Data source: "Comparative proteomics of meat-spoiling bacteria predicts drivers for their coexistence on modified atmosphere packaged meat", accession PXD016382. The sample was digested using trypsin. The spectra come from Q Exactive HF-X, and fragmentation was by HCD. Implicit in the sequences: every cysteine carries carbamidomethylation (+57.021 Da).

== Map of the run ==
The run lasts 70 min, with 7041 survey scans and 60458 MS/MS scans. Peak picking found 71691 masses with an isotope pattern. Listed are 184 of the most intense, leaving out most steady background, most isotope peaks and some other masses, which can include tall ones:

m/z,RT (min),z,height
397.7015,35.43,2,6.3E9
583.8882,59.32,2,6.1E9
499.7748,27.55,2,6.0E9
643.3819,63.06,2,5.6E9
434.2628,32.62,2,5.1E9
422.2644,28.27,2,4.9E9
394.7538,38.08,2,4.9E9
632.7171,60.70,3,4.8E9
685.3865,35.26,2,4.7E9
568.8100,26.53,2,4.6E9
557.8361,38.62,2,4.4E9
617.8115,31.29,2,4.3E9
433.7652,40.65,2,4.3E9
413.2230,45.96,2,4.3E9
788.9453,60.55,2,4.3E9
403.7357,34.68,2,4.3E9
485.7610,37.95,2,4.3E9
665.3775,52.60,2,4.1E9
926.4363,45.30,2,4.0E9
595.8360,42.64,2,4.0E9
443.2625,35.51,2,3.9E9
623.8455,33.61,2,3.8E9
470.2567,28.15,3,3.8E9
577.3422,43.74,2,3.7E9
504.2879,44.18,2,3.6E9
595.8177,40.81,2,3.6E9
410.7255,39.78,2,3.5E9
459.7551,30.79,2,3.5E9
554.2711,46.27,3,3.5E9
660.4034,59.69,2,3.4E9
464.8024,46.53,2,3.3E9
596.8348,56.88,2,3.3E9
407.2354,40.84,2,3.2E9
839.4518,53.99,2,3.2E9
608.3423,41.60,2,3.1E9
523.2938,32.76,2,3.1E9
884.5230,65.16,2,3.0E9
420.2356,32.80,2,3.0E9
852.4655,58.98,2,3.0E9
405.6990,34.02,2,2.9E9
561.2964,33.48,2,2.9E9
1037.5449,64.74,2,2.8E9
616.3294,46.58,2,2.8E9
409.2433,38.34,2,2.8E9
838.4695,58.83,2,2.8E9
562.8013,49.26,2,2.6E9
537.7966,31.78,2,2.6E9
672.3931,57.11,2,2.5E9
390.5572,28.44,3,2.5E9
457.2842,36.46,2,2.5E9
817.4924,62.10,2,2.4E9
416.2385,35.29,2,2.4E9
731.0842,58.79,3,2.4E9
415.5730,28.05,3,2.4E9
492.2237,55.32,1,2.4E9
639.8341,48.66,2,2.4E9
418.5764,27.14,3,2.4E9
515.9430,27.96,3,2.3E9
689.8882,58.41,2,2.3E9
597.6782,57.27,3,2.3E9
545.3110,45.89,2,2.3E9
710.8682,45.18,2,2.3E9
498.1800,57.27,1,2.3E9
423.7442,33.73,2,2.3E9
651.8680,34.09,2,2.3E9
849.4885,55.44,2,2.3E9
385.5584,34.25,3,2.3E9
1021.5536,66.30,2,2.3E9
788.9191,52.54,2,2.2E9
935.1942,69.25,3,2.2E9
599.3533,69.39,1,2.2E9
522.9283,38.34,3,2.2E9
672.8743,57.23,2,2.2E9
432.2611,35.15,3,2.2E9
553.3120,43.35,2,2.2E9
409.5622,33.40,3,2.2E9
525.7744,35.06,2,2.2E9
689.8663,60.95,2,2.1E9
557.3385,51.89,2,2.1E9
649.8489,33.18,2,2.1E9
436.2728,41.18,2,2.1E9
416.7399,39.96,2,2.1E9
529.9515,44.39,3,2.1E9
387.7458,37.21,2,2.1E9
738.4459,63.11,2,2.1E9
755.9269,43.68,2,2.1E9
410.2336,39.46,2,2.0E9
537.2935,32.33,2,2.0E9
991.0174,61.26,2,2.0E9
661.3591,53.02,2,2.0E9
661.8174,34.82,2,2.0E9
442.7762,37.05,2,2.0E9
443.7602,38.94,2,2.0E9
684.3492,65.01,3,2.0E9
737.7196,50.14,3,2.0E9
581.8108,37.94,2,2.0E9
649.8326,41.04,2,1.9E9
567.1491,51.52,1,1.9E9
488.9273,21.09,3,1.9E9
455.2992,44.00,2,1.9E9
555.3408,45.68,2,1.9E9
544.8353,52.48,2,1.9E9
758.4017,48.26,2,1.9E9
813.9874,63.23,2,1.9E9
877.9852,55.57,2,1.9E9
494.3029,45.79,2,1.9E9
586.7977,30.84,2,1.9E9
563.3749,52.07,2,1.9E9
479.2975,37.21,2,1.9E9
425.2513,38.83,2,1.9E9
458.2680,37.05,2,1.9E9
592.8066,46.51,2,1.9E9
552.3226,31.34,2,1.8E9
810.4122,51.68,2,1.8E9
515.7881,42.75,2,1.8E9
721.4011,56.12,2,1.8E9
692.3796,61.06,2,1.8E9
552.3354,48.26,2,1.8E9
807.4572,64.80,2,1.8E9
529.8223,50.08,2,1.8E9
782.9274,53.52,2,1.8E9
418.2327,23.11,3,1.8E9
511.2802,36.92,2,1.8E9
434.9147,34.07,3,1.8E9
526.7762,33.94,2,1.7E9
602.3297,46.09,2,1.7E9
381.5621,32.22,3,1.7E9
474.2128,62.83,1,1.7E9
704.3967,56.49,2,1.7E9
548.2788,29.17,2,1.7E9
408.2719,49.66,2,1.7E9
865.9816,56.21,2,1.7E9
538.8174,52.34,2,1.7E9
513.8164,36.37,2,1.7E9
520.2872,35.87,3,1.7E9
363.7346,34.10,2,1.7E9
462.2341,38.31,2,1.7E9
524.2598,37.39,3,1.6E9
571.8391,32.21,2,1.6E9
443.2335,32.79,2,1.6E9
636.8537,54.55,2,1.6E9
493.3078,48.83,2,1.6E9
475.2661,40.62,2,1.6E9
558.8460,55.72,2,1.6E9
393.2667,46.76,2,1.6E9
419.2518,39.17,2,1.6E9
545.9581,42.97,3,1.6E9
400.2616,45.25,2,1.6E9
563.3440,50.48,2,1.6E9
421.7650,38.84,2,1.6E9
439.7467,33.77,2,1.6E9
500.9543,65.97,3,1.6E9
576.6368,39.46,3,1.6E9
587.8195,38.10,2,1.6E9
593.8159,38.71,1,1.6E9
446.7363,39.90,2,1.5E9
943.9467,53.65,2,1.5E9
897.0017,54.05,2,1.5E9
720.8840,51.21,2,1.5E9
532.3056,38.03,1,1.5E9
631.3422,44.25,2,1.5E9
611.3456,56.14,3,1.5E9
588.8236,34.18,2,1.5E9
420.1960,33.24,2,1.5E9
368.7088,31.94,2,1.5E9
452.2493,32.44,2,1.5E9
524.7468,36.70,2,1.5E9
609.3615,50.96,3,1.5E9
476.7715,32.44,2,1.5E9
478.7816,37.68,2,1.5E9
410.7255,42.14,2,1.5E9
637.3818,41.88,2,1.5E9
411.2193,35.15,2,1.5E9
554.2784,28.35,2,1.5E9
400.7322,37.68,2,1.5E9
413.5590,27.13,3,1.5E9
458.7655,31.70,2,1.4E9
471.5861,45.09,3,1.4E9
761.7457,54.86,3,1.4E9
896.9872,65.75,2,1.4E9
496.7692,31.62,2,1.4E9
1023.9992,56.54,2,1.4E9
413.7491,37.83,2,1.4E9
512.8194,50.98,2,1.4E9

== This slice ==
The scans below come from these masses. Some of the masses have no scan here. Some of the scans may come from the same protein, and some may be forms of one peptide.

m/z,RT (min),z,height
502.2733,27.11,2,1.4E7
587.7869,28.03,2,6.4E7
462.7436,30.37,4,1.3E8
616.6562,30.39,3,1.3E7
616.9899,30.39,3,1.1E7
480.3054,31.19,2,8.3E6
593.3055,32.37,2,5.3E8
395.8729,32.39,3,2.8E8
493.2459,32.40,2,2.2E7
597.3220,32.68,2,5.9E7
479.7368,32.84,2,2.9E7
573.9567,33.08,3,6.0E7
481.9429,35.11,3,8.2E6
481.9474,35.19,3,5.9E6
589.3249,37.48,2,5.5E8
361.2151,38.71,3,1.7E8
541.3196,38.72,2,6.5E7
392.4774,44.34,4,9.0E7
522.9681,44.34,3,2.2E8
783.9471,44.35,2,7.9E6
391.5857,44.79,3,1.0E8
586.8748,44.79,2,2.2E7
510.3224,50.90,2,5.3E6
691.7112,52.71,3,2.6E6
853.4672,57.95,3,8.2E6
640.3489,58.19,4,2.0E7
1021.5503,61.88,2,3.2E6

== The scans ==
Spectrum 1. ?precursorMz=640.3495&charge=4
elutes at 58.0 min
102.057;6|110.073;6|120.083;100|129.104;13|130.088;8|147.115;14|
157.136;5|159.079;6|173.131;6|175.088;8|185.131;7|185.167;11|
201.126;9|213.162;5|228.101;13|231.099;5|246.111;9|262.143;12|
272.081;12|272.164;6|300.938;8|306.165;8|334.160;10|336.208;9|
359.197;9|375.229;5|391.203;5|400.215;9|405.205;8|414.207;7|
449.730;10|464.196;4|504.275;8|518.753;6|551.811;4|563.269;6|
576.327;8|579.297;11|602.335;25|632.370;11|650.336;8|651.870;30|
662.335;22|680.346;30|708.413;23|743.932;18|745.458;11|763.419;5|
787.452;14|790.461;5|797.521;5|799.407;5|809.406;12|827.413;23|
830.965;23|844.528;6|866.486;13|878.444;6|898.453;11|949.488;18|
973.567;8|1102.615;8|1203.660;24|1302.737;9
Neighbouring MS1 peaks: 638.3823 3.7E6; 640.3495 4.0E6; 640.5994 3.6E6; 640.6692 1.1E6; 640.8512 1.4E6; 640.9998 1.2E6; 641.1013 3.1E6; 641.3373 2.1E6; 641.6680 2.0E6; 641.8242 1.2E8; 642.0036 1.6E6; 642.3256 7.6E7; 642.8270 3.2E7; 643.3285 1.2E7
Top hit: VVHGGETFASSALVTEEVLKEIDK (99%)
Protein: Acetate kinase (ackA, A0A1D2LLN0)
Assignments: 102.057: imm E, 110.073: imm H, 120.083: imm F, 129.104: y1-H2O, 130.088: y1-NH3, 147.115: y1, 157.136: int(AL-CO), 159.079: int(AS), 173.131: int(VT-CO), 185.131: int(AL), 185.167: int(LV-CO), 201.126: int(VT), 213.162: int(LV), 228.101: int(ASS-H2O), 231.099: int(ET), 246.111: int(ASS), 262.143: y2, 272.164: int(SAL), 336.208: b3, 359.197: int(SSAL), 375.229: y3, 405.205: b8-H2O 2+, 414.207: b8 2+, 449.730: b9 2+, 504.275: y4, 551.811: y9 2+, 579.297: b6, 602.335: y10 2+, 632.370: y5, 651.870: y11 2+, 662.335: b7-H2O, 680.346: b7, 708.413: y12 2+, 743.932: y13 2+, 745.458: y6, 787.452: y14 2+, 809.406: b8-H2O, 827.413: b8, 830.965: y15 2+, 844.528: y7, 866.486: y16 2+, 898.453: b9, 973.567: y8, 1102.615: y9, 1203.660: y10, 1302.737: y11

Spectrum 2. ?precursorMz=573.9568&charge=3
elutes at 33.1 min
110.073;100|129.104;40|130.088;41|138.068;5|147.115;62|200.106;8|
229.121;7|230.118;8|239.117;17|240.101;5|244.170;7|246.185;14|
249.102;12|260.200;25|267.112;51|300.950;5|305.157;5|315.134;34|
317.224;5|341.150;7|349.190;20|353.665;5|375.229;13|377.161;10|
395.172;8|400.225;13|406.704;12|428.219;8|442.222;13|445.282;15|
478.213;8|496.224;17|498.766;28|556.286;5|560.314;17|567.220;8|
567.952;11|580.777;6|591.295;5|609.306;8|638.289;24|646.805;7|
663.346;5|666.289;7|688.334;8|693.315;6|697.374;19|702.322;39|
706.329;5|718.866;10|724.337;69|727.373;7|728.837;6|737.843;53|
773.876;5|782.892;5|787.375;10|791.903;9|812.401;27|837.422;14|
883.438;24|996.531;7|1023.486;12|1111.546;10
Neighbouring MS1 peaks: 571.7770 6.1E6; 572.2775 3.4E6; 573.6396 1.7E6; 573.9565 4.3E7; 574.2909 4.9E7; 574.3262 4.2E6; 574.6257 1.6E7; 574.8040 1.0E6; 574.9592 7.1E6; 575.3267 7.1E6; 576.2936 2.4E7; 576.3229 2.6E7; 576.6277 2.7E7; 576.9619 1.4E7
Top hit: HEQTLDLADHDQAVK (99%)
Protein: Acetate kinase (ackA, A0A1D2LLN0)
Assignments: 110.073: imm H, 129.104: y1-H2O, 130.088: y1-NH3, 147.115: y1, 200.106: int(QA), 229.121: int(LD), 230.118: int(QT), 239.117: a2, 240.101: b4-NH3 2+, 246.185: y2, 249.102: b2-H2O, 267.112: b2, 305.157: b5 2+, 315.134: int(DQA), 317.224: y3, 349.190: y6 2+, 353.665: b6-H2O 2+, 377.161: b3-H2O, 395.172: b3, 406.704: y7 2+, 442.222: y8 2+, 445.282: y4, 478.213: b4-H2O, 496.224: b4, 498.766: y9 2+, 556.286: y10 2+, 560.314: y5, 567.952: prec-H2O 3+, 580.777: b10 2+, 591.295: b5-H2O, 609.306: b5, 638.289: b11 2+, 663.346: y12 2+, 693.315: b12-H2O 2+, 697.374: y6, 702.322: b12 2+, 706.329: b6-H2O, 718.866: y13-NH3 2+, 724.337: b6, 727.373: y13 2+, 728.837: b13-H2O 2+, 737.843: b13 2+, 782.892: y14-H2O 2+, 787.375: b14 2+, 791.903: y14 2+, 812.401: y7, 837.422: b7, 883.438: y8, 996.531: y9, 1023.486: b9, 1111.546: y10

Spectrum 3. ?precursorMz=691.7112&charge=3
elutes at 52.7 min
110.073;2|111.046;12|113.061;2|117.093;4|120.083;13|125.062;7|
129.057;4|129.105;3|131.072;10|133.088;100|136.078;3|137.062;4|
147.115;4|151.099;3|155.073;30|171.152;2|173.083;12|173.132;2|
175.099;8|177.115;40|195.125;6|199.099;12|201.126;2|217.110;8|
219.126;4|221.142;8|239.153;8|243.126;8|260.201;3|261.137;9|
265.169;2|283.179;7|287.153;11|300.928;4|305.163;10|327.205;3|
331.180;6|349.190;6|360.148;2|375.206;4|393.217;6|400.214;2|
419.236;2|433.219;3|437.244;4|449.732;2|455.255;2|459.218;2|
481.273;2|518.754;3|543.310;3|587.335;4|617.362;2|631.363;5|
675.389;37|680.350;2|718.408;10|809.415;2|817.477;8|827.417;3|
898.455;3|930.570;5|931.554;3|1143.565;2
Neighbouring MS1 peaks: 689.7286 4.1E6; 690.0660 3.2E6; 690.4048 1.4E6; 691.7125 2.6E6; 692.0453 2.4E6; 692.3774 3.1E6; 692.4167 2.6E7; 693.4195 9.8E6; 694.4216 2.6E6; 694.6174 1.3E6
Against scan 1, the neutral mass is about 485.26 Da lighter. Shared peaks include scan 1's b7, b8, b9, b9 2+ and y1. Moved by the same mass: that scan's y6 to 260.201 (y2 here), y9 to 617.362 (y5 here), y10 to 718.408 (y6 here), y11 to 817.477 (y7 here).
Top hit: VVHGGETFASSALVTEEVLK (90%)
Protein: Acetate kinase (ackA, A0A1D2LLN0)
Assignments: 110.073: imm H, 120.083: imm F, 129.105: y1-H2O, 147.115: y1, 171.152: a2, 260.201: y2, 449.732: b9 2+, 617.362: y5, 680.350: b7, 718.408: y6, 809.415: b8-H2O, 817.477: y7, 827.417: b8, 898.455: b9, 930.570: y8, 1143.565: b12

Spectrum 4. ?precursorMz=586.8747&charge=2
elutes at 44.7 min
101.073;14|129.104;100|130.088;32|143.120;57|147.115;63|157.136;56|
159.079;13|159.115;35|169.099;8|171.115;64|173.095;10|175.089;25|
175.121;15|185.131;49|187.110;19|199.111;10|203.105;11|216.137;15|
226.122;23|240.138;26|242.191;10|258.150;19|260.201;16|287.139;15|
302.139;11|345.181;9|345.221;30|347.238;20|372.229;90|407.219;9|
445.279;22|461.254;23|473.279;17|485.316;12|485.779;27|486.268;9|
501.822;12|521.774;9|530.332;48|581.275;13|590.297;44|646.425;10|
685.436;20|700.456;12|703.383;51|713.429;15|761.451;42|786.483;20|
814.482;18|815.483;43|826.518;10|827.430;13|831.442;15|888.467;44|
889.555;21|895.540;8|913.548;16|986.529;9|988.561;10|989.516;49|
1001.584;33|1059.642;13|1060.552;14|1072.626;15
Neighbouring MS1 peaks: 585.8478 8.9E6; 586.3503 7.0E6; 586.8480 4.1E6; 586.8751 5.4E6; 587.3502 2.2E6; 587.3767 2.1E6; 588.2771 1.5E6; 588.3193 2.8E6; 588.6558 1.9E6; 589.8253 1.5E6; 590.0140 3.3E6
Top hit: IGLKDSVISIK (99%)
Protein: Acetate kinase (ackA, A0A1D2LLN0)
Assignments: 129.104: y1-H2O, 130.088: y1-NH3, 143.120: a2, 147.115: y1, 171.115: b2, 242.191: y2-H2O, 260.201: y2, 302.139: int(DSV), 347.238: y3, 445.279: y8 2+, 501.822: y9 2+, 530.332: y10 2+, 646.425: y6, 685.436: a7, 713.429: b7, 761.451: y7, 826.518: b8, 889.555: y8, 895.540: b9-H2O, 913.548: b9
Probable co-eluting peptide: VASVDLTLPQK/2 at m/z 585.85, with 258.150: b3, 372.229: y3, 485.316: y4, 814.482: y7

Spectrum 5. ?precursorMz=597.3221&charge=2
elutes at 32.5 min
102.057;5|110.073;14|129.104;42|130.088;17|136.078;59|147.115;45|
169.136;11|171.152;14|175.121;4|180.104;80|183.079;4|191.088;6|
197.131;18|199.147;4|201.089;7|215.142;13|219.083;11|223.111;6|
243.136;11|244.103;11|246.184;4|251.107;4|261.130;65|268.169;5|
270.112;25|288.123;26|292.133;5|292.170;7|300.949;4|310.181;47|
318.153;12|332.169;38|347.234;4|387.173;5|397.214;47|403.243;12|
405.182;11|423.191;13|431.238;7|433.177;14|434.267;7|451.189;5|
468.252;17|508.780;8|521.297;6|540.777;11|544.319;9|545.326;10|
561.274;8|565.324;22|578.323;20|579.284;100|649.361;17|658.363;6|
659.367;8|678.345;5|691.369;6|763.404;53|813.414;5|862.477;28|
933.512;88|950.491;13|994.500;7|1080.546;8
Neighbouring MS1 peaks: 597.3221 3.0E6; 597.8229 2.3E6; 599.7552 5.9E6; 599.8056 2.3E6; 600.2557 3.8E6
Top hit: IM(+15.99)AVNAGSSSLK (99%)
Protein: Acetate kinase (ackA, A0A1D2LLN0)
Assignments: 129.104: y1-H2O, 130.088: y1-NH3, 147.115: y1, 197.131: b2-CH4SO, 261.130: b2, 268.169: b3-CH4SO, 318.153: int(M(+15.99)AV), 332.169: b3, 347.234: y3, 403.243: a4, 431.238: b4, 434.267: y4, 508.780: y11-CH4SO 2+, 521.297: y5, 540.777: y11 2+, 565.324: prec-CH4SO 2+, 578.323: y6, 649.361: y7, 763.404: y8, 862.477: y9, 933.512: y10, 1080.546: y11

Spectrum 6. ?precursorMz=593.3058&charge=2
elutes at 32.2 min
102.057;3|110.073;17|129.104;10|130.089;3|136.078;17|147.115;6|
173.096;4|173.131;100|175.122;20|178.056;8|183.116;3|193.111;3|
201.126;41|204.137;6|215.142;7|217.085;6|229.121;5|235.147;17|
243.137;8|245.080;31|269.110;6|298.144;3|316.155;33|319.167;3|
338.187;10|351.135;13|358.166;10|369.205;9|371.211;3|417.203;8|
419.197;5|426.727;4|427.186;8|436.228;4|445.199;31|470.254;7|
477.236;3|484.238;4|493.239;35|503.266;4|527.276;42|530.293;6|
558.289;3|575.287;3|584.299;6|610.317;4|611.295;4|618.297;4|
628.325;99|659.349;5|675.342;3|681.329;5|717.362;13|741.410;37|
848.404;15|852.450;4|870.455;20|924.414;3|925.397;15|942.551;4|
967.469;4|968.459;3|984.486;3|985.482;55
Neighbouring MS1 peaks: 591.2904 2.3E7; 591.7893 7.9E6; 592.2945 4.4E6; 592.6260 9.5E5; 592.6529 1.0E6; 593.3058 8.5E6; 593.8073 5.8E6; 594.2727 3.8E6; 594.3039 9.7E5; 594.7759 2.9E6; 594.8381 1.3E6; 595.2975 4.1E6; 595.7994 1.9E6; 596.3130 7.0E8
Top hit: SLDEITGTGHR (99%)
Protein: Acetate kinase (ackA, A0A1D2LLN0)
Assignments: 102.057: imm E, 110.073: imm H, 173.131: a2, 175.122: y1, 183.116: b2-H2O, 201.126: b2, 215.142: int(IT), 217.085: int(DE-CO), 229.121: int(LD), 243.137: int(EI), 245.080: int(DE), 298.144: b3-H2O, 316.155: b3, 358.166: int(LDE), 369.205: y3, 371.211: y7 2+, 417.203: a4, 426.727: y8-H2O 2+, 427.186: b4-H2O, 445.199: b4, 470.254: y4, 484.238: y9-H2O 2+, 527.276: y5, 530.293: a5, 558.289: b5, 584.299: prec-H2O 2+, 610.317: y6-H2O, 611.295: y6-NH3, 628.325: y6, 741.410: y7, 852.450: y8-H2O, 870.455: y8, 967.469: y9-H2O, 968.459: y9-NH3, 985.482: y9
Probable co-eluting peptide: TVHMVDVNDR/2 at m/z 593.30, with 338.187: b3, 503.266: y4, 618.297: y5, 717.362: y6, 848.404: y7

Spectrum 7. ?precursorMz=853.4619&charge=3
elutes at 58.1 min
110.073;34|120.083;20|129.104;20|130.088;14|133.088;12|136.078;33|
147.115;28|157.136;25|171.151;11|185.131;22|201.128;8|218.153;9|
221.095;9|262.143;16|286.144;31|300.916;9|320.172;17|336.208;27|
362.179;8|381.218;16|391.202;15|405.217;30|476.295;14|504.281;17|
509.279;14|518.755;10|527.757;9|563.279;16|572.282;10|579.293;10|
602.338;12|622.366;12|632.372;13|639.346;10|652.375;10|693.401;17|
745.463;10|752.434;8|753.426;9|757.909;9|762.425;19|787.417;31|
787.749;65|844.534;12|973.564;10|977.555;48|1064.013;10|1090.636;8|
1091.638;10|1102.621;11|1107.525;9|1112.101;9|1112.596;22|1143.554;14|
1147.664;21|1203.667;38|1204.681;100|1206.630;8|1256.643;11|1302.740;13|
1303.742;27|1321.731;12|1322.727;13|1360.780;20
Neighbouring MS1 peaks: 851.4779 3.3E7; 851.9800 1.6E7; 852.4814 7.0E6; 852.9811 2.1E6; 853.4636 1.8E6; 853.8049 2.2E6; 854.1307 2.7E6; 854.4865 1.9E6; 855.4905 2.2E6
Same neutral mass as scan 1, in a different charge state and at about the same time. Shared peaks include scan 1's y5, y6, y7, y8, y9, y10, y10 2+ and y11.
Top hit: VVHGGETFASSALVTEEVLKEIDK (90%)
Protein: Acetate kinase (ackA, A0A1D2LLN0)
Assignments: 110.073: imm H, 120.083: imm F, 129.104: y1-H2O, 130.088: y1-NH3, 147.115: y1, 171.151: a2, 262.143: y2, 336.208: b3, 504.281: y4, 527.757: b11-H2O 2+, 563.279: b12-H2O 2+, 572.282: b12 2+, 579.293: b6, 602.338: y10 2+, 632.372: y5, 745.463: y6, 787.417: y22 3+, 787.749: y22 3+ 13C, 844.534: y7, 973.564: y8, 1102.621: y9, 1112.101: y21 2+, 1112.596: y21 2+ 13C, 1143.554: b12, 1203.667: y10, 1206.630: b23 2+, 1256.643: b13, 1302.740: y11

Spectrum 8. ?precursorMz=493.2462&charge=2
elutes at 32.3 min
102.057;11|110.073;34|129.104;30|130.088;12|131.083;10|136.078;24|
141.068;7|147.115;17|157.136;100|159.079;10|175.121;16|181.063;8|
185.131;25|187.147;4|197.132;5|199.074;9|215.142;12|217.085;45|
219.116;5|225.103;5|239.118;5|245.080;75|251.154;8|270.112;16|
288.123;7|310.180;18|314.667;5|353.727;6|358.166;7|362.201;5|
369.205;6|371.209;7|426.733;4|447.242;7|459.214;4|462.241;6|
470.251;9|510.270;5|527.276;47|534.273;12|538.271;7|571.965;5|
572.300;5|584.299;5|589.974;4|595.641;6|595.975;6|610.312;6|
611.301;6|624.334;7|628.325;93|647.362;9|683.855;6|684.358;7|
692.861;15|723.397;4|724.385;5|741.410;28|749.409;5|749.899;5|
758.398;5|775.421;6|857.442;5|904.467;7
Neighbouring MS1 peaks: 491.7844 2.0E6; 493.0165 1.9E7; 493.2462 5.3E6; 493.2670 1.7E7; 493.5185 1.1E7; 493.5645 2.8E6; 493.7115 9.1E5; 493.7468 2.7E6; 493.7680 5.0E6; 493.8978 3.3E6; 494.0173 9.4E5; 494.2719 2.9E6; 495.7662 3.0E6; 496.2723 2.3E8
Relative to scan 6, the neutral mass is about 200.12 Da lighter. The two peak together, so the shorter may have broken off the longer in the ion source. The peaks in common include that scan's y1, y3, y4, y5, y6, y7 and y7 2+. Shifted by that mass: scan 6's b4 to 245.080 (b2 here), b5 to 358.166 (b3 here).
Top hit: DEITGTGHR (99%)
Protein: Acetate kinase (ackA, A0A1D2LLN0)
Assignments: 102.057: imm E, 110.073: imm H, 131.083: int(TG-CO), 141.068: int(TG-H2O), 159.079: int(TG), 175.121: y1, 187.147: int(IT-CO), 197.132: int(IT-H2O), 215.142: int(IT), 217.085: a2, 245.080: b2, 314.667: y6 2+, 358.166: b3, 362.201: y7-H2O 2+, 369.205: y3, 371.209: y7 2+, 459.214: b4, 470.251: y4, 527.276: y5, 610.312: y6-H2O, 611.301: y6-NH3, 628.325: y6, 723.397: y7-H2O, 724.385: y7-NH3, 741.410: y7

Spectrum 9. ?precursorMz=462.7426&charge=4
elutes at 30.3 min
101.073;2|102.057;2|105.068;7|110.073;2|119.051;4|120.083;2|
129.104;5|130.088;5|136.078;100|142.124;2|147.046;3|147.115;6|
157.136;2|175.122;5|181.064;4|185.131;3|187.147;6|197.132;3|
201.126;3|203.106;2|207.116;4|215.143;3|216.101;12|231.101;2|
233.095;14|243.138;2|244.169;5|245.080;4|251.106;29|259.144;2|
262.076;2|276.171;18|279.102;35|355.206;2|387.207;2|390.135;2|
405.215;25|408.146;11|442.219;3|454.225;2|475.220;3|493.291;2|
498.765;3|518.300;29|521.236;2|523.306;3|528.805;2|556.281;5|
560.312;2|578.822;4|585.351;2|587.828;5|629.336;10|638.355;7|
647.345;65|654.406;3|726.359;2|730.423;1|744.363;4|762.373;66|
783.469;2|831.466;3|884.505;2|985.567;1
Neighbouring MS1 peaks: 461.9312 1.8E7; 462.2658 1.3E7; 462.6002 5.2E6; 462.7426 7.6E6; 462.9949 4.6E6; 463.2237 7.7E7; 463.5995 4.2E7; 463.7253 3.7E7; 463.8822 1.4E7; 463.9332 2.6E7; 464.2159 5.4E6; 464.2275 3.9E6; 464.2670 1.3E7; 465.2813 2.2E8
Against scan 2, the neutral mass is about 128.09 Da heavier. The peaks in common include that scan's y1, y5, y8 2+, y9 2+ and y10 2+.
Top hit: KHEQTLDLADHDQAVK (90%)
Protein: Acetate kinase (ackA, A0A1D2LLN0)
Assignments: 101.073: imm Q, 102.057: imm E, 110.073: imm H, 129.104: y1-H2O, 130.088: y1-NH3, 147.115: y1, 442.219: y8 2+, 498.765: y9 2+, 556.281: y10 2+, 560.312: y5

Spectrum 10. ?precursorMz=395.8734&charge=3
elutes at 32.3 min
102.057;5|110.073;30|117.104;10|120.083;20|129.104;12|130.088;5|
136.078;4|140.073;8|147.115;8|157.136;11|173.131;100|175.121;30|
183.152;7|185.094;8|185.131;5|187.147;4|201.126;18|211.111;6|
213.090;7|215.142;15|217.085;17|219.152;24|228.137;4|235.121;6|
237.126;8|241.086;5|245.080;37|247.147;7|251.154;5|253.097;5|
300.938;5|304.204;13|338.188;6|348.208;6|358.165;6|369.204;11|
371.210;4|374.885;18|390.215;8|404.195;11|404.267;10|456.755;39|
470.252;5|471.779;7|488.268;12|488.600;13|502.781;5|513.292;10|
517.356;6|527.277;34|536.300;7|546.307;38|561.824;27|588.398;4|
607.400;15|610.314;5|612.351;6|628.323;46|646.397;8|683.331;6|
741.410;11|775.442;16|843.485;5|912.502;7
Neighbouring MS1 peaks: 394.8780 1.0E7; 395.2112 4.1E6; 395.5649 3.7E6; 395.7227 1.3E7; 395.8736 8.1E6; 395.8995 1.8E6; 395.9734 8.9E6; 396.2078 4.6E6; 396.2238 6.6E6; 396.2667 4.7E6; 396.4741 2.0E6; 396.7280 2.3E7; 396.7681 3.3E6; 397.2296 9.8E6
The same neutral mass as scan 6, in a different charge state and at about the same time. Shared peaks include scan 6's b2, y1, y3, y4, y5, y6, y7 and y7 2+.
Top hit: SLDEITGTGHR (99%)
Protein: Acetate kinase (ackA, A0A1D2LLN0)
Assignments: 102.057: imm E, 110.073: imm H, 173.131: a2, 175.121: y1, 201.126: b2, 358.165: int(LDE), 369.204: y3, 371.210: y7 2+, 470.252: y4, 527.277: y5, 610.314: y6-H2O, 628.323: y6, 741.410: y7
Probable co-eluting peptide: VQETPLHEELTKR/4 at m/z 395.72, with 228.137: b2, 404.267: y3, 517.356: y4, 646.397: y5, 775.442: y6, 912.502: y7

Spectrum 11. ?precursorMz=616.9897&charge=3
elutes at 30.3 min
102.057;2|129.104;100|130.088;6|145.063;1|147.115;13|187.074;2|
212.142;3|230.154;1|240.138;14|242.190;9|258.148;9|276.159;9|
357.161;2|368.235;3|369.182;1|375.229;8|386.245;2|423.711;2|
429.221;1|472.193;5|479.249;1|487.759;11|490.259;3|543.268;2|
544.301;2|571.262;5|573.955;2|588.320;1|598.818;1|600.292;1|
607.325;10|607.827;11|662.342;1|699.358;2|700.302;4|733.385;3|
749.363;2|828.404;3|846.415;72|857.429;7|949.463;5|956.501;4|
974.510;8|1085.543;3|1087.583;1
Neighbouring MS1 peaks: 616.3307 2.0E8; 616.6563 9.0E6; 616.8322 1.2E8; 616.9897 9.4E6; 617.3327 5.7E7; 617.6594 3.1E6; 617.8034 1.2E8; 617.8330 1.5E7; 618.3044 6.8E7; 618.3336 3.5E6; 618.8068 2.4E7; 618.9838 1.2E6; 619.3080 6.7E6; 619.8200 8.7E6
Top hit: KHEQTLDLADHDQAVK picked at isotope +1 (45%); alternatively other (55%)
Protein: Acetate kinase (ackA, A0A1D2LLN0), if the peptide is right
Assignments: 130.088: y1-NH3, 147.115: y1, 543.268: y5-NH3

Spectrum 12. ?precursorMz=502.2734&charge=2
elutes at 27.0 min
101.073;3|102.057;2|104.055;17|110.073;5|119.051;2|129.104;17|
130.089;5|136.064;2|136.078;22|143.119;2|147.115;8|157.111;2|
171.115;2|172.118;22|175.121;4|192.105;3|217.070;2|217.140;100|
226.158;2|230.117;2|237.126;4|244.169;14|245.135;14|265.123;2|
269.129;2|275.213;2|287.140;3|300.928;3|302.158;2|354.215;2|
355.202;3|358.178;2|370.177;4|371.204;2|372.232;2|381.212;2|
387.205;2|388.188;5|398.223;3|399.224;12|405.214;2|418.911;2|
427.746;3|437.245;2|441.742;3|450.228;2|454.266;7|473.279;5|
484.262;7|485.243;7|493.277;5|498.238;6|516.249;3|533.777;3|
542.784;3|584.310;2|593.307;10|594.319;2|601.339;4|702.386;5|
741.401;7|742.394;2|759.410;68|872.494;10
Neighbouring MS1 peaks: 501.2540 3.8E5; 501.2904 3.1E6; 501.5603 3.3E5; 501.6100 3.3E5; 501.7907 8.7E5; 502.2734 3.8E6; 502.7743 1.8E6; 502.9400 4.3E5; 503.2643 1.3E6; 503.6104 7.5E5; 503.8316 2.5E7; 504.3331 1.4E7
Top hit: MIGTQTQPK (99%)
Protein: Asp23/Gls24 family envelope stress response protein (BTBSAS_100034, A0A1D2KQA6)
Assignments: 101.073: imm Q, 104.055: imm M, 129.104: y1-H2O, 130.089: y1-NH3, 143.119: int(IG-CO), 147.115: y1, 171.115: int(IG), 217.140: a2, 226.158: y2-H2O, 230.117: int(TQ), 244.169: y2, 245.135: b2, 269.129: int(GTQ-H2O), 287.140: int(GTQ), 302.158: b3, 355.202: y3-NH3, 358.178: int(QTQ), 371.204: y7-H2O 2+, 372.232: y3, 388.188: int(GTQT), 427.746: y8-H2O 2+, 473.279: y4, 584.310: y5-NH3, 601.339: y5, 702.386: y6, 741.401: y7-H2O, 759.410: y7, 872.494: y8

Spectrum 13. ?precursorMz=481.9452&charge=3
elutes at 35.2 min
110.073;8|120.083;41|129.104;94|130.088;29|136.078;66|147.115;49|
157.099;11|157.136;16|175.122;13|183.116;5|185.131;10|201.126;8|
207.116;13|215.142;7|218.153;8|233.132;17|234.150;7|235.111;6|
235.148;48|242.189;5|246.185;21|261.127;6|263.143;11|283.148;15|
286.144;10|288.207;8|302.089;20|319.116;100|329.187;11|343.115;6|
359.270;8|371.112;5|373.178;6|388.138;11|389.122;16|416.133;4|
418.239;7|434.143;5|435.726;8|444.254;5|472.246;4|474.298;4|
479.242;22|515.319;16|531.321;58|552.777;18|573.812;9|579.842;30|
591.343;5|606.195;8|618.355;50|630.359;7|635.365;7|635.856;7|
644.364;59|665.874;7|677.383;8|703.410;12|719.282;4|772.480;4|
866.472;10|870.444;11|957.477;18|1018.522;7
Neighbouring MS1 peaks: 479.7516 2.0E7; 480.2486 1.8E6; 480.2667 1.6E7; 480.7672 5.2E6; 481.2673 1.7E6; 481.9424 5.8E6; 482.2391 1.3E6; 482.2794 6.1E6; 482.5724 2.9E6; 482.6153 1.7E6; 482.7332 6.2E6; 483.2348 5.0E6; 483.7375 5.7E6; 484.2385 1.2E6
Top hit: LALKLDDEKAAEK (90%)
Protein: Uncharacterized protein (ypiA, A0A2X0QDF5)
Assignments: 129.104: y1-H2O, 130.088: y1-NH3, 147.115: y1, 157.136: a2, 185.131: b2, 329.187: y3-H2O, 418.239: y4, 444.254: y12 3+, 573.812: y10 2+, 630.359: y11 2+, 665.874: y12 2+, 1018.522: y9

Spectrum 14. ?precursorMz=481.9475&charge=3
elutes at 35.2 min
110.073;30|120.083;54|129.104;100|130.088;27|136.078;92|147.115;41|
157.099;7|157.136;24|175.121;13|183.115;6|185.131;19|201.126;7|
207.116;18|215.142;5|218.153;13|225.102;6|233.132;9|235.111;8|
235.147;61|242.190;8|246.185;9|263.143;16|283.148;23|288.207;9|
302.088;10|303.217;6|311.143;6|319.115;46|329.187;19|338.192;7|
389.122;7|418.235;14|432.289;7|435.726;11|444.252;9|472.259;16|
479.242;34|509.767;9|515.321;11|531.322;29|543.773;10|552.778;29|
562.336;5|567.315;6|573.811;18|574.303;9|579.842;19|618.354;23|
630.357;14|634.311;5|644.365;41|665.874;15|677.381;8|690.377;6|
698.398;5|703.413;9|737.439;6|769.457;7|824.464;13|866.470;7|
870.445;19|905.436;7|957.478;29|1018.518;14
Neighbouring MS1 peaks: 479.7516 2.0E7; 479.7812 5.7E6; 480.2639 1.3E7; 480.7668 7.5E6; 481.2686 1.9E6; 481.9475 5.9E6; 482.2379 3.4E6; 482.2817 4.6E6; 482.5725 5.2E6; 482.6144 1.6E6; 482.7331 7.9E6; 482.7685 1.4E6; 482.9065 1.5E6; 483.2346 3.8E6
Same precursor as scan 13 and at about the same time. Recurring here: that scan's b2, y1, y4, y9, y10 2+, y11 2+, y12 2+ and y12 3+.
Top hit: LALKLDDEKAAEK (95%); alternatively LALKLDDEKAEAK (5%)
Protein: Uncharacterized protein (ypiA, A0A2X0QDF5)
Assignments for the leading candidate: 129.104: y1-H2O, 130.088: y1-NH3, 147.115: y1, 157.136: a2, 185.131: b2, 329.187: y3-H2O, 338.192: y6 2+, 418.235: y4, 444.252: y12 3+, 509.767: y9 2+, 573.811: y10 2+, 630.357: y11 2+, 665.874: y12 2+, 769.457: b7, 905.436: y8, 1018.518: y9

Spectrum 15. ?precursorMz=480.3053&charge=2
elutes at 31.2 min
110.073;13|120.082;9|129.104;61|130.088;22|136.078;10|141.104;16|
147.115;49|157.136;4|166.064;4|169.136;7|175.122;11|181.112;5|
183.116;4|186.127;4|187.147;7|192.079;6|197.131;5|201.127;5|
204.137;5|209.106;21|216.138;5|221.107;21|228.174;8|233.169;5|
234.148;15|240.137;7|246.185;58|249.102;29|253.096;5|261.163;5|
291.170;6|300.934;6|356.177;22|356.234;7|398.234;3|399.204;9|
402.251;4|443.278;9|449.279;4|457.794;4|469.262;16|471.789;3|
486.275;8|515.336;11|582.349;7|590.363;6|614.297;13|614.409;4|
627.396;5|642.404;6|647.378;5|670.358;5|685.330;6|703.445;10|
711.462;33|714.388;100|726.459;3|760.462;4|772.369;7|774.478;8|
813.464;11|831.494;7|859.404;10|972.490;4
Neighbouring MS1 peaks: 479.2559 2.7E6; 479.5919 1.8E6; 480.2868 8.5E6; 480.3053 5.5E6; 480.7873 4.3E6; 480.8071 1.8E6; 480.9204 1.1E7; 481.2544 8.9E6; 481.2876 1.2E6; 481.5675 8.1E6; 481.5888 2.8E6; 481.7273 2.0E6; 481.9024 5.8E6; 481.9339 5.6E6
Top hit: KALEKSGVK (98%)
Protein: ABC transporter substrate-binding protein (CKN69_12785, A0A7Z8CX31, Carnobacterium divergens)
Assignments: 129.104: y1-H2O, 130.088: y1-NH3, 147.115: y1, 183.116: b2-NH3, 228.174: y2-H2O, 246.185: y2, 398.234: b8-H2O 2+, 471.789: prec-NH3 2+, 647.378: y6, 760.462: y7, 831.494: y8
Probable co-eluting peptide: AHFLISSASQHDK/3 at m/z 480.92, with 209.106: b2, 356.177: b3, 399.204: y3, 469.262: b4, 582.349: b5, 614.297: y5, 685.330: y6, 772.369: y7

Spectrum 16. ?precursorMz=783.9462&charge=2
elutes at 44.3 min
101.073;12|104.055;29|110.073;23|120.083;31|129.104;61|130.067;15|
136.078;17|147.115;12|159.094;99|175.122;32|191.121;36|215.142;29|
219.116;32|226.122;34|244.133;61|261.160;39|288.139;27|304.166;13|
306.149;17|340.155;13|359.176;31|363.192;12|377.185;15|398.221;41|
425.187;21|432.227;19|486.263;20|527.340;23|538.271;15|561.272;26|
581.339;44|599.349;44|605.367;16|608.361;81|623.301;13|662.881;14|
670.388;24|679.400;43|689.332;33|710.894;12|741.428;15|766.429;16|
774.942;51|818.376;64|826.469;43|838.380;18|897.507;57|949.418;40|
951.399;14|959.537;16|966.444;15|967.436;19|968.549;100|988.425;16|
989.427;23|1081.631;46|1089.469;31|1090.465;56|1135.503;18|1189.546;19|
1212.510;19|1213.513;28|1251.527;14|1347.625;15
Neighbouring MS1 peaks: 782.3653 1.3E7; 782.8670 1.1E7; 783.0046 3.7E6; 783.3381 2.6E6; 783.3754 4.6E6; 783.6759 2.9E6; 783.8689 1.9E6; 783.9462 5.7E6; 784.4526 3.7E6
Top hit: EIDKLAAFAPLHNK (99%)
Protein: Acetate kinase (ackA, A0A1D2LLN0)
Assignments: 110.073: imm H, 120.083: imm F, 129.104: y1-H2O, 147.115: y1, 191.121: int(AF-CO), 215.142: a2, 219.116: int(AF), 244.133: y2-NH3, 261.160: y2, 340.155: b3-H2O, 398.221: y3, 486.263: b4, 581.339: b5-H2O, 599.349: b5, 605.367: y11 2+, 608.361: y5, 662.881: y12 2+, 670.388: b6, 679.400: y6, 710.894: b13 2+, 741.428: b7, 774.942: prec-H2O 2+, 826.469: y7, 897.507: y8, 959.537: b9, 968.549: y9, 1081.631: y10
Probable co-eluting peptide: IGETHDGGAQMDWMEQEQER/3 at m/z 783.01, with 175.122: y1, 304.166: y2, 432.227: y3, 538.271: b5, 561.272: y4, 689.332: y5, 818.376: y6, 838.380: b9, 949.418: y7, 966.444: b10, 1135.503: y8, 1212.510: b12

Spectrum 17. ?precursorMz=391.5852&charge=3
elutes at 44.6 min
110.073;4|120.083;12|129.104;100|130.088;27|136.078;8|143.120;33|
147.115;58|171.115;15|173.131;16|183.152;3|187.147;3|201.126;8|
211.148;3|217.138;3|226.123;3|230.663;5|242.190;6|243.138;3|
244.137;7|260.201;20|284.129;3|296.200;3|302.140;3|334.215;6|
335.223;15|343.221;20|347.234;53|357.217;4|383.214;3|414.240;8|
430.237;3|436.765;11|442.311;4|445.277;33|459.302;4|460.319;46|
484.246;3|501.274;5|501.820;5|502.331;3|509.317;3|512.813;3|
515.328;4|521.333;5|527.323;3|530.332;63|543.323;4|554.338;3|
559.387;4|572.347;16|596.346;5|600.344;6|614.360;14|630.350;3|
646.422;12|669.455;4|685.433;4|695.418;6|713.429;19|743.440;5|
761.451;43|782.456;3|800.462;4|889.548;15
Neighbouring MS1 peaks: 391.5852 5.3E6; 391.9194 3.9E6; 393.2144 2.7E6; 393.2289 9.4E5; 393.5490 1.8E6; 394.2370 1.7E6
Same neutral mass as scan 4, in a different charge state and at about the same time. Recurring here: that scan's y2, y3, y6, y7, y8, y8 2+, y9 2+ and y10 2+.
Top hit: IGLKDSVISIK (99%)
Protein: Acetate kinase (ackA, A0A1D2LLN0)
Assignments: 129.104: y1-H2O, 130.088: y1-NH3, 143.120: a2, 147.115: y1, 171.115: b2, 173.131: int(IS-CO), 201.126: int(IS), 230.663: y4 2+, 242.190: y2-H2O, 260.201: y2, 284.129: int(DSV-H2O), 302.140: int(DSV), 347.234: y3, 357.217: b7 2+, 414.240: int(GLKD), 430.237: int(KDSV), 436.765: y8-NH3 2+, 442.311: y4-H2O, 445.277: y8 2+, 460.319: y4, 501.820: y9 2+, 509.317: b5-H2O, 527.323: b5, 530.332: y10 2+, 559.387: y5, 596.346: b6-H2O, 614.360: b6, 646.422: y6, 685.433: a7, 695.418: b7-H2O, 713.429: b7, 743.440: y7-H2O, 761.451: y7, 889.548: y8

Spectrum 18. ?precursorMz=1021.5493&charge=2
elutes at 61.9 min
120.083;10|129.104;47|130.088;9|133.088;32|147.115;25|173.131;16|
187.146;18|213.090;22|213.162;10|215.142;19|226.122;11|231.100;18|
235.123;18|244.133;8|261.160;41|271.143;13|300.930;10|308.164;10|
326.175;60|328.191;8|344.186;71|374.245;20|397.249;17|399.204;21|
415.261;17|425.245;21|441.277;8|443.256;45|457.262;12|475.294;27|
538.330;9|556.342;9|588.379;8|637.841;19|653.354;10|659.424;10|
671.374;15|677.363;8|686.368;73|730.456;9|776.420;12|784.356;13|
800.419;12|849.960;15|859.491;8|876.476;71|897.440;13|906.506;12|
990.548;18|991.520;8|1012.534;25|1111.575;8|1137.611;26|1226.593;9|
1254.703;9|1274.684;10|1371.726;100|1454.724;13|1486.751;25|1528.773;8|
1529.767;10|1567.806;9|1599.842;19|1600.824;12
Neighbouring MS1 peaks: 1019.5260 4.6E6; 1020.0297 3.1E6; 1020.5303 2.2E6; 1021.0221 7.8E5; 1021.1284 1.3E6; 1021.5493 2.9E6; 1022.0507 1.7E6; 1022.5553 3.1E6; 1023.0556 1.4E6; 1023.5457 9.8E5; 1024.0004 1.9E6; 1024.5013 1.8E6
Top hit: ETLVLDPHFMEAALTLNK (99%)
Protein: Uncharacterized protein (ypiA, A0A2X0QDF5)
Assignments: 120.083: imm F, 129.104: y1-H2O, 130.088: y1-NH3, 147.115: y1, 187.146: int(TL-CO), 213.090: b2-H2O, 213.162: int(LV), 215.142: int(TL), 231.100: b2, 235.123: int(PH), 244.133: y2-NH3, 261.160: y2, 326.175: b3-H2O, 328.191: int(VLD), 344.186: b3, 374.245: y3, 415.261: a4, 425.245: b4-H2O, 441.277: int(LVLD), 443.256: b4, 475.294: y4, 538.330: b5-H2O, 556.342: b5, 588.379: y5, 637.841: y11 2+, 653.354: b6-H2O, 659.424: y6, 671.374: b6, 677.363: y12-H2O 2+, 686.368: y12 2+, 730.456: y7, 800.419: y14 2+, 849.960: y15 2+, 906.506: y16 2+, 990.548: y9, 1012.534: prec-H2O 2+, 1137.611: y10, 1274.684: y11, 1371.726: y12, 1454.724: b13, 1486.751: y13, 1567.806: b14, 1599.842: y14

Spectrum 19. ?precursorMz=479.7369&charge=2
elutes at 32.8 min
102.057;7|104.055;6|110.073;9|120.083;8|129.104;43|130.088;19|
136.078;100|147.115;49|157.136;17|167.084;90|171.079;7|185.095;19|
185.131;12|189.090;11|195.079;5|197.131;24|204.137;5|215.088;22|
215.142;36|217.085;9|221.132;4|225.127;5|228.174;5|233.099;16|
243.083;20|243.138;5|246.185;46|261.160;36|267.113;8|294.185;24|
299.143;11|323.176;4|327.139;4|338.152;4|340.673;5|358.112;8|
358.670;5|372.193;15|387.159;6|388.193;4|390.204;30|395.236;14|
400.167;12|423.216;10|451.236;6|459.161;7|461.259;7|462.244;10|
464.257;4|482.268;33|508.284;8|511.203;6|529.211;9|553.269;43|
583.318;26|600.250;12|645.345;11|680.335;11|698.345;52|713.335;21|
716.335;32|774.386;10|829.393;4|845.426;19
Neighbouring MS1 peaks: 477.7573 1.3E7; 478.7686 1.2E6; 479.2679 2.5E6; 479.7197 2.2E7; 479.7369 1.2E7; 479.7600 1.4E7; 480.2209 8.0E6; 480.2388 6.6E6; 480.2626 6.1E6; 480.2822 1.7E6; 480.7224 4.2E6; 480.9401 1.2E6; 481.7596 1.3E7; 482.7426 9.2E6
Top hit: ELYYEGGK (99%)
Protein: Uncharacterized protein (ypiA, A0A2X0QDF5)
Assignments: 102.057: a1, 129.104: y1-H2O, 130.088: y1-NH3, 136.078: imm Y, 147.115: y1, 204.137: y2, 215.142: a2, 225.127: b2-H2O, 243.138: b2, 261.160: y3, 358.670: y6 2+, 372.193: y4-H2O, 388.193: b3-H2O, 390.204: y4, 553.269: y5, 716.335: y6
Probable co-eluting peptide: IAEHFDVK/2 at m/z 479.76, with 185.131: b2, 246.185: y2, 451.236: b4, 508.284: y4, 645.345: y5, 713.335: b6, 774.386: y6, 845.426: y7

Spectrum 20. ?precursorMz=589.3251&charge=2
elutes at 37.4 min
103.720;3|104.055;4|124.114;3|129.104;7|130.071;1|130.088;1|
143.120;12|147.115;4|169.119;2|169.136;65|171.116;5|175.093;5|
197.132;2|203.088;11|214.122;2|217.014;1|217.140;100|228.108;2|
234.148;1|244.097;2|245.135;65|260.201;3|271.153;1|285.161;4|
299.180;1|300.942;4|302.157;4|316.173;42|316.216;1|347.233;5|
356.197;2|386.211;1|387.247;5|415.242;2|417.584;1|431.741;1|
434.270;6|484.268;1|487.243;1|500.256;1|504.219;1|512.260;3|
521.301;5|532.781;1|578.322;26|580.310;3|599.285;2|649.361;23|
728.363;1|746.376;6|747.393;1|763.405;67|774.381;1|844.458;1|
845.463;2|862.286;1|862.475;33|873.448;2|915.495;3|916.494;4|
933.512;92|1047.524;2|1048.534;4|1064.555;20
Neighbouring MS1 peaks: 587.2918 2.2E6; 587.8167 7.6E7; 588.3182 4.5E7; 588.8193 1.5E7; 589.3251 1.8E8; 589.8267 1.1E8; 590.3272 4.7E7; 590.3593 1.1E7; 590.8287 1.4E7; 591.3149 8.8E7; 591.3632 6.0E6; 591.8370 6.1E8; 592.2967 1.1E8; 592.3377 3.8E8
Against scan 5, the neutral mass is about 15.99 Da lighter. The peaks in common include scan 5's y3, y4, y5, y6, y7, y8, y9 and y10. Moved by the same mass, divided by the ion's charge: scan 5's b2 to 245.135, b3 to 316.173, b4 to 415.242, y11 to 1064.555, y11 2+ to 532.781.
Top hit: IMAVNAGSSSLK (99%)
Protein: Acetate kinase (ackA, A0A1D2LLN0)
Assignments: 104.055: imm M, 129.104: y1-H2O, 130.088: y1-NH3, 143.120: int(AV-CO), 147.115: y1, 171.116: int(AV), 175.093: int(MA-CO), 203.088: int(MA), 214.122: int(VN), 217.140: a2, 245.135: b2, 260.201: y2, 285.161: int(AVN), 302.157: int(MAV), 316.173: b3, 347.233: y3, 356.197: int(AVNA), 387.247: a4, 415.242: b4, 431.741: y9 2+, 434.270: y4, 512.260: b5-NH3, 521.301: y5, 532.781: y11 2+, 578.322: y6, 649.361: y7, 746.376: y8-NH3, 763.405: y8, 844.458: y9-H2O, 862.475: y9, 915.495: y10-H2O, 916.494: y10-NH3, 933.512: y10, 1047.524: y11-NH3, 1064.555: y11

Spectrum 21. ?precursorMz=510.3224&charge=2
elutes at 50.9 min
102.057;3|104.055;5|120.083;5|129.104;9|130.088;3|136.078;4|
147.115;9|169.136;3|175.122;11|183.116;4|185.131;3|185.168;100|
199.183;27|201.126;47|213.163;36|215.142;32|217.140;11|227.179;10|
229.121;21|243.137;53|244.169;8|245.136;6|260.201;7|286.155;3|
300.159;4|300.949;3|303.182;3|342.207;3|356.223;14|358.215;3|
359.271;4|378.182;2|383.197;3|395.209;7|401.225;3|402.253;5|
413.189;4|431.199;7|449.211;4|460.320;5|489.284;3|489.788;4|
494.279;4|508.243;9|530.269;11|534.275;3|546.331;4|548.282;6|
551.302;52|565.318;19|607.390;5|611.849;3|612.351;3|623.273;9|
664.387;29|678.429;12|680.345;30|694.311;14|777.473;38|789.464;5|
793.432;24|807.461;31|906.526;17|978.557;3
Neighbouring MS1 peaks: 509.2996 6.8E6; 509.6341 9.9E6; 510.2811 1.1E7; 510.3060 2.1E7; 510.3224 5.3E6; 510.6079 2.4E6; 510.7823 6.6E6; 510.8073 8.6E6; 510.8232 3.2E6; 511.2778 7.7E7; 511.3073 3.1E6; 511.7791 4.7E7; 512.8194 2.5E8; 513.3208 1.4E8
Top hit: LVEAFTVIK (90%)
Protein: Uncharacterized protein (ypiA, A0A2X0QDF5)
Assignments: 102.057: imm E, 120.083: imm F, 129.104: y1-H2O, 130.088: y1-NH3, 147.115: y1, 185.168: a2, 213.163: b2, 260.201: y2, 300.159: int(VEA), 342.207: b3, 359.271: y3, 449.211: int(EAFT), 460.320: y4, 607.390: y5, 678.429: y6, 789.464: y7-H2O

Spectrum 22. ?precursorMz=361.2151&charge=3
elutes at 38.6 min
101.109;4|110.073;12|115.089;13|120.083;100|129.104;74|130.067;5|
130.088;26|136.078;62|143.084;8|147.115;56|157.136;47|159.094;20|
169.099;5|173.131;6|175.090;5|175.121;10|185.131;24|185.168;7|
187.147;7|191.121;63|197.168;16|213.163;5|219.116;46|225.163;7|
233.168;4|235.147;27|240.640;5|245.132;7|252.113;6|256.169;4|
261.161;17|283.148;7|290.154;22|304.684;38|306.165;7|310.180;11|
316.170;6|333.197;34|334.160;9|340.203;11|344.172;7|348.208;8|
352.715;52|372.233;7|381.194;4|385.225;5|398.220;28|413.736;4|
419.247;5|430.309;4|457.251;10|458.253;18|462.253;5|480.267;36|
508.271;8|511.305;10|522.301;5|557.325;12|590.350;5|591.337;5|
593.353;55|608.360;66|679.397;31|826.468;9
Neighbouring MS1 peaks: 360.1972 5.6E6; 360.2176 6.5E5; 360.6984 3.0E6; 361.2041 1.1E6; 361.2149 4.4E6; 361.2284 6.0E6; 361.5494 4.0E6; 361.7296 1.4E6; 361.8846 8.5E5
Relative to scan 16, this peptide measures about 485.25 Da lighter. The peaks in common include that scan's y1, y2, y3, y5, y6 and y7. Shifted by that mass: scan 16's b6 to 185.131 (b2 here), b7 to 256.169 (b3 here).
Top hit: LAAFAPLHNK (99%)
Protein: Acetate kinase (ackA, A0A1D2LLN0)
Assignments: 101.109: imm K, 110.073: imm H, 120.083: imm F, 129.104: y1-H2O, 130.088: y1-NH3, 147.115: y1, 157.136: a2, 185.131: b2, 256.169: b3, 261.161: y2, 290.154: int(AAF), 304.684: y5 2+, 316.170: int(FAP), 340.203: y6 2+, 348.208: int(PLH), 381.194: y3-NH3, 385.225: b4-H2O, 398.220: y3, 413.736: y7 2+, 419.247: int(APLH), 462.253: int(PLHN), 511.305: y4, 591.337: y5-NH3, 608.360: y5, 679.397: y6, 826.468: y7

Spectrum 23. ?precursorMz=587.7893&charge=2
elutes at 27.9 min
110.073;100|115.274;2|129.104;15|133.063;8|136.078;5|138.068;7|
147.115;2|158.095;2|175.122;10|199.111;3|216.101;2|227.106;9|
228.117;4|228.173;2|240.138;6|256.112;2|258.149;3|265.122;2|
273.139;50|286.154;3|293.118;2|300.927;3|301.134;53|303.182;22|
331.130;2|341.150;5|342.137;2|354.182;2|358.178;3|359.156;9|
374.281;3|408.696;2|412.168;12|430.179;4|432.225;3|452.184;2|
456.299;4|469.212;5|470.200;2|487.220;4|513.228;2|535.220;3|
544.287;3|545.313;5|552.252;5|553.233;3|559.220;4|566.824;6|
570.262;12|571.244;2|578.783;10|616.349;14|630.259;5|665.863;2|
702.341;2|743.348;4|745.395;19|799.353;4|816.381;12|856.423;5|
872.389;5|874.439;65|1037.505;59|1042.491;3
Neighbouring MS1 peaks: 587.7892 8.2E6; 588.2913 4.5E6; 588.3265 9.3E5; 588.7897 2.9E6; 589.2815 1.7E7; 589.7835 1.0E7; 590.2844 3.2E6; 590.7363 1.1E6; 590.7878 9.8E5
Top hit: HYEEALEQR (99%)
Protein: Uncharacterized protein (ypiA, A0A2X0QDF5)
Assignments: 110.073: imm H, 136.078: imm Y, 158.095: y1-NH3, 175.122: y1, 265.122: int(YE-CO), 273.139: a2, 286.154: y2-NH3, 293.118: int(YE), 301.134: b2, 303.182: y2, 412.168: b3-H2O, 430.179: b3, 432.225: y3, 545.313: y4, 559.220: b4, 578.783: prec-H2O 2+, 616.349: y5, 630.259: b5, 743.348: b6, 745.395: y6, 856.423: y7-H2O, 872.389: b7, 874.439: y7, 1037.505: y8

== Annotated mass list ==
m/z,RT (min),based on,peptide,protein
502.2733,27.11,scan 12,MIGTQTQPK,Asp23/Gls24 family envelope stress response protein (A0A1D2KQA6)
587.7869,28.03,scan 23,HYEEALEQR,ypiA
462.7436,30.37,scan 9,KHEQTLDLADHDQAVK,ackA
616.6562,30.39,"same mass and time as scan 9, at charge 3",KHEQTLDLADHDQAVK,ackA
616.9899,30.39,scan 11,KHEQTLDLADHDQAVK picked at isotope +1 (only a guess),"ackA, if the peptide is right"
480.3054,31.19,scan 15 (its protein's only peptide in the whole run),KALEKSGVK,ABC transporter substrate-binding protein (A0A7Z8CX31) (rests on one peptide)
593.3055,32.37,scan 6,SLDEITGTGHR,ackA
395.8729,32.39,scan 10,SLDEITGTGHR,ackA
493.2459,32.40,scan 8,DEITGTGHR,ackA
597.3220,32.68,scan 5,IM(+15.99)AVNAGSSSLK,ackA
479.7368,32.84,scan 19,ELYYEGGK,ypiA
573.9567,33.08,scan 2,HEQTLDLADHDQAVK,ackA
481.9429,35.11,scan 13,LALKLDDEKAAEK,ypiA
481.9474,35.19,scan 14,LALKLDDEKAAEK,ypiA
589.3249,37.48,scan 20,IMAVNAGSSSLK,ackA
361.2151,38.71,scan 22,LAAFAPLHNK,ackA
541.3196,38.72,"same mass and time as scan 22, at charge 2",LAAFAPLHNK,ackA
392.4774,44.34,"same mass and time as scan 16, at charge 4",EIDKLAAFAPLHNK,ackA
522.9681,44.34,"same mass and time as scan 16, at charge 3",EIDKLAAFAPLHNK,ackA
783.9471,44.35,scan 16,EIDKLAAFAPLHNK,ackA
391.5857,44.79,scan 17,IGLKDSVISIK,ackA
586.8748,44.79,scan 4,IGLKDSVISIK,ackA
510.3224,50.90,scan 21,LVEAFTVIK,ypiA
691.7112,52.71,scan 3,VVHGGETFASSALVTEEVLK,ackA
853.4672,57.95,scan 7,VVHGGETFASSALVTEEVLKEIDK,ackA
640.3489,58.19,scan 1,VVHGGETFASSALVTEEVLKEIDK,ackA
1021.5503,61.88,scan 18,ETLVLDPHFMEAALTLNK,ypiA

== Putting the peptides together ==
- Scans 1, 2, 3, 4, 5, 6, 7, 8, 9, 10, 16, 17, 20 and 22: 10 peptides of Acetate kinase (ackA, A0A1D2LLN0). These scans cover residues 4-15, 35-45, 51-66 and 80-124 of its 401 residues. Scan 11 may belong here too.
- Scans 13, 14, 18, 19, 21 and 23: 5 peptides of Uncharacterized protein (ypiA, A0A2X0QDF5). These scans cover residues 196-204, 257-265, 276-296 and 300-317 of its 425 residues.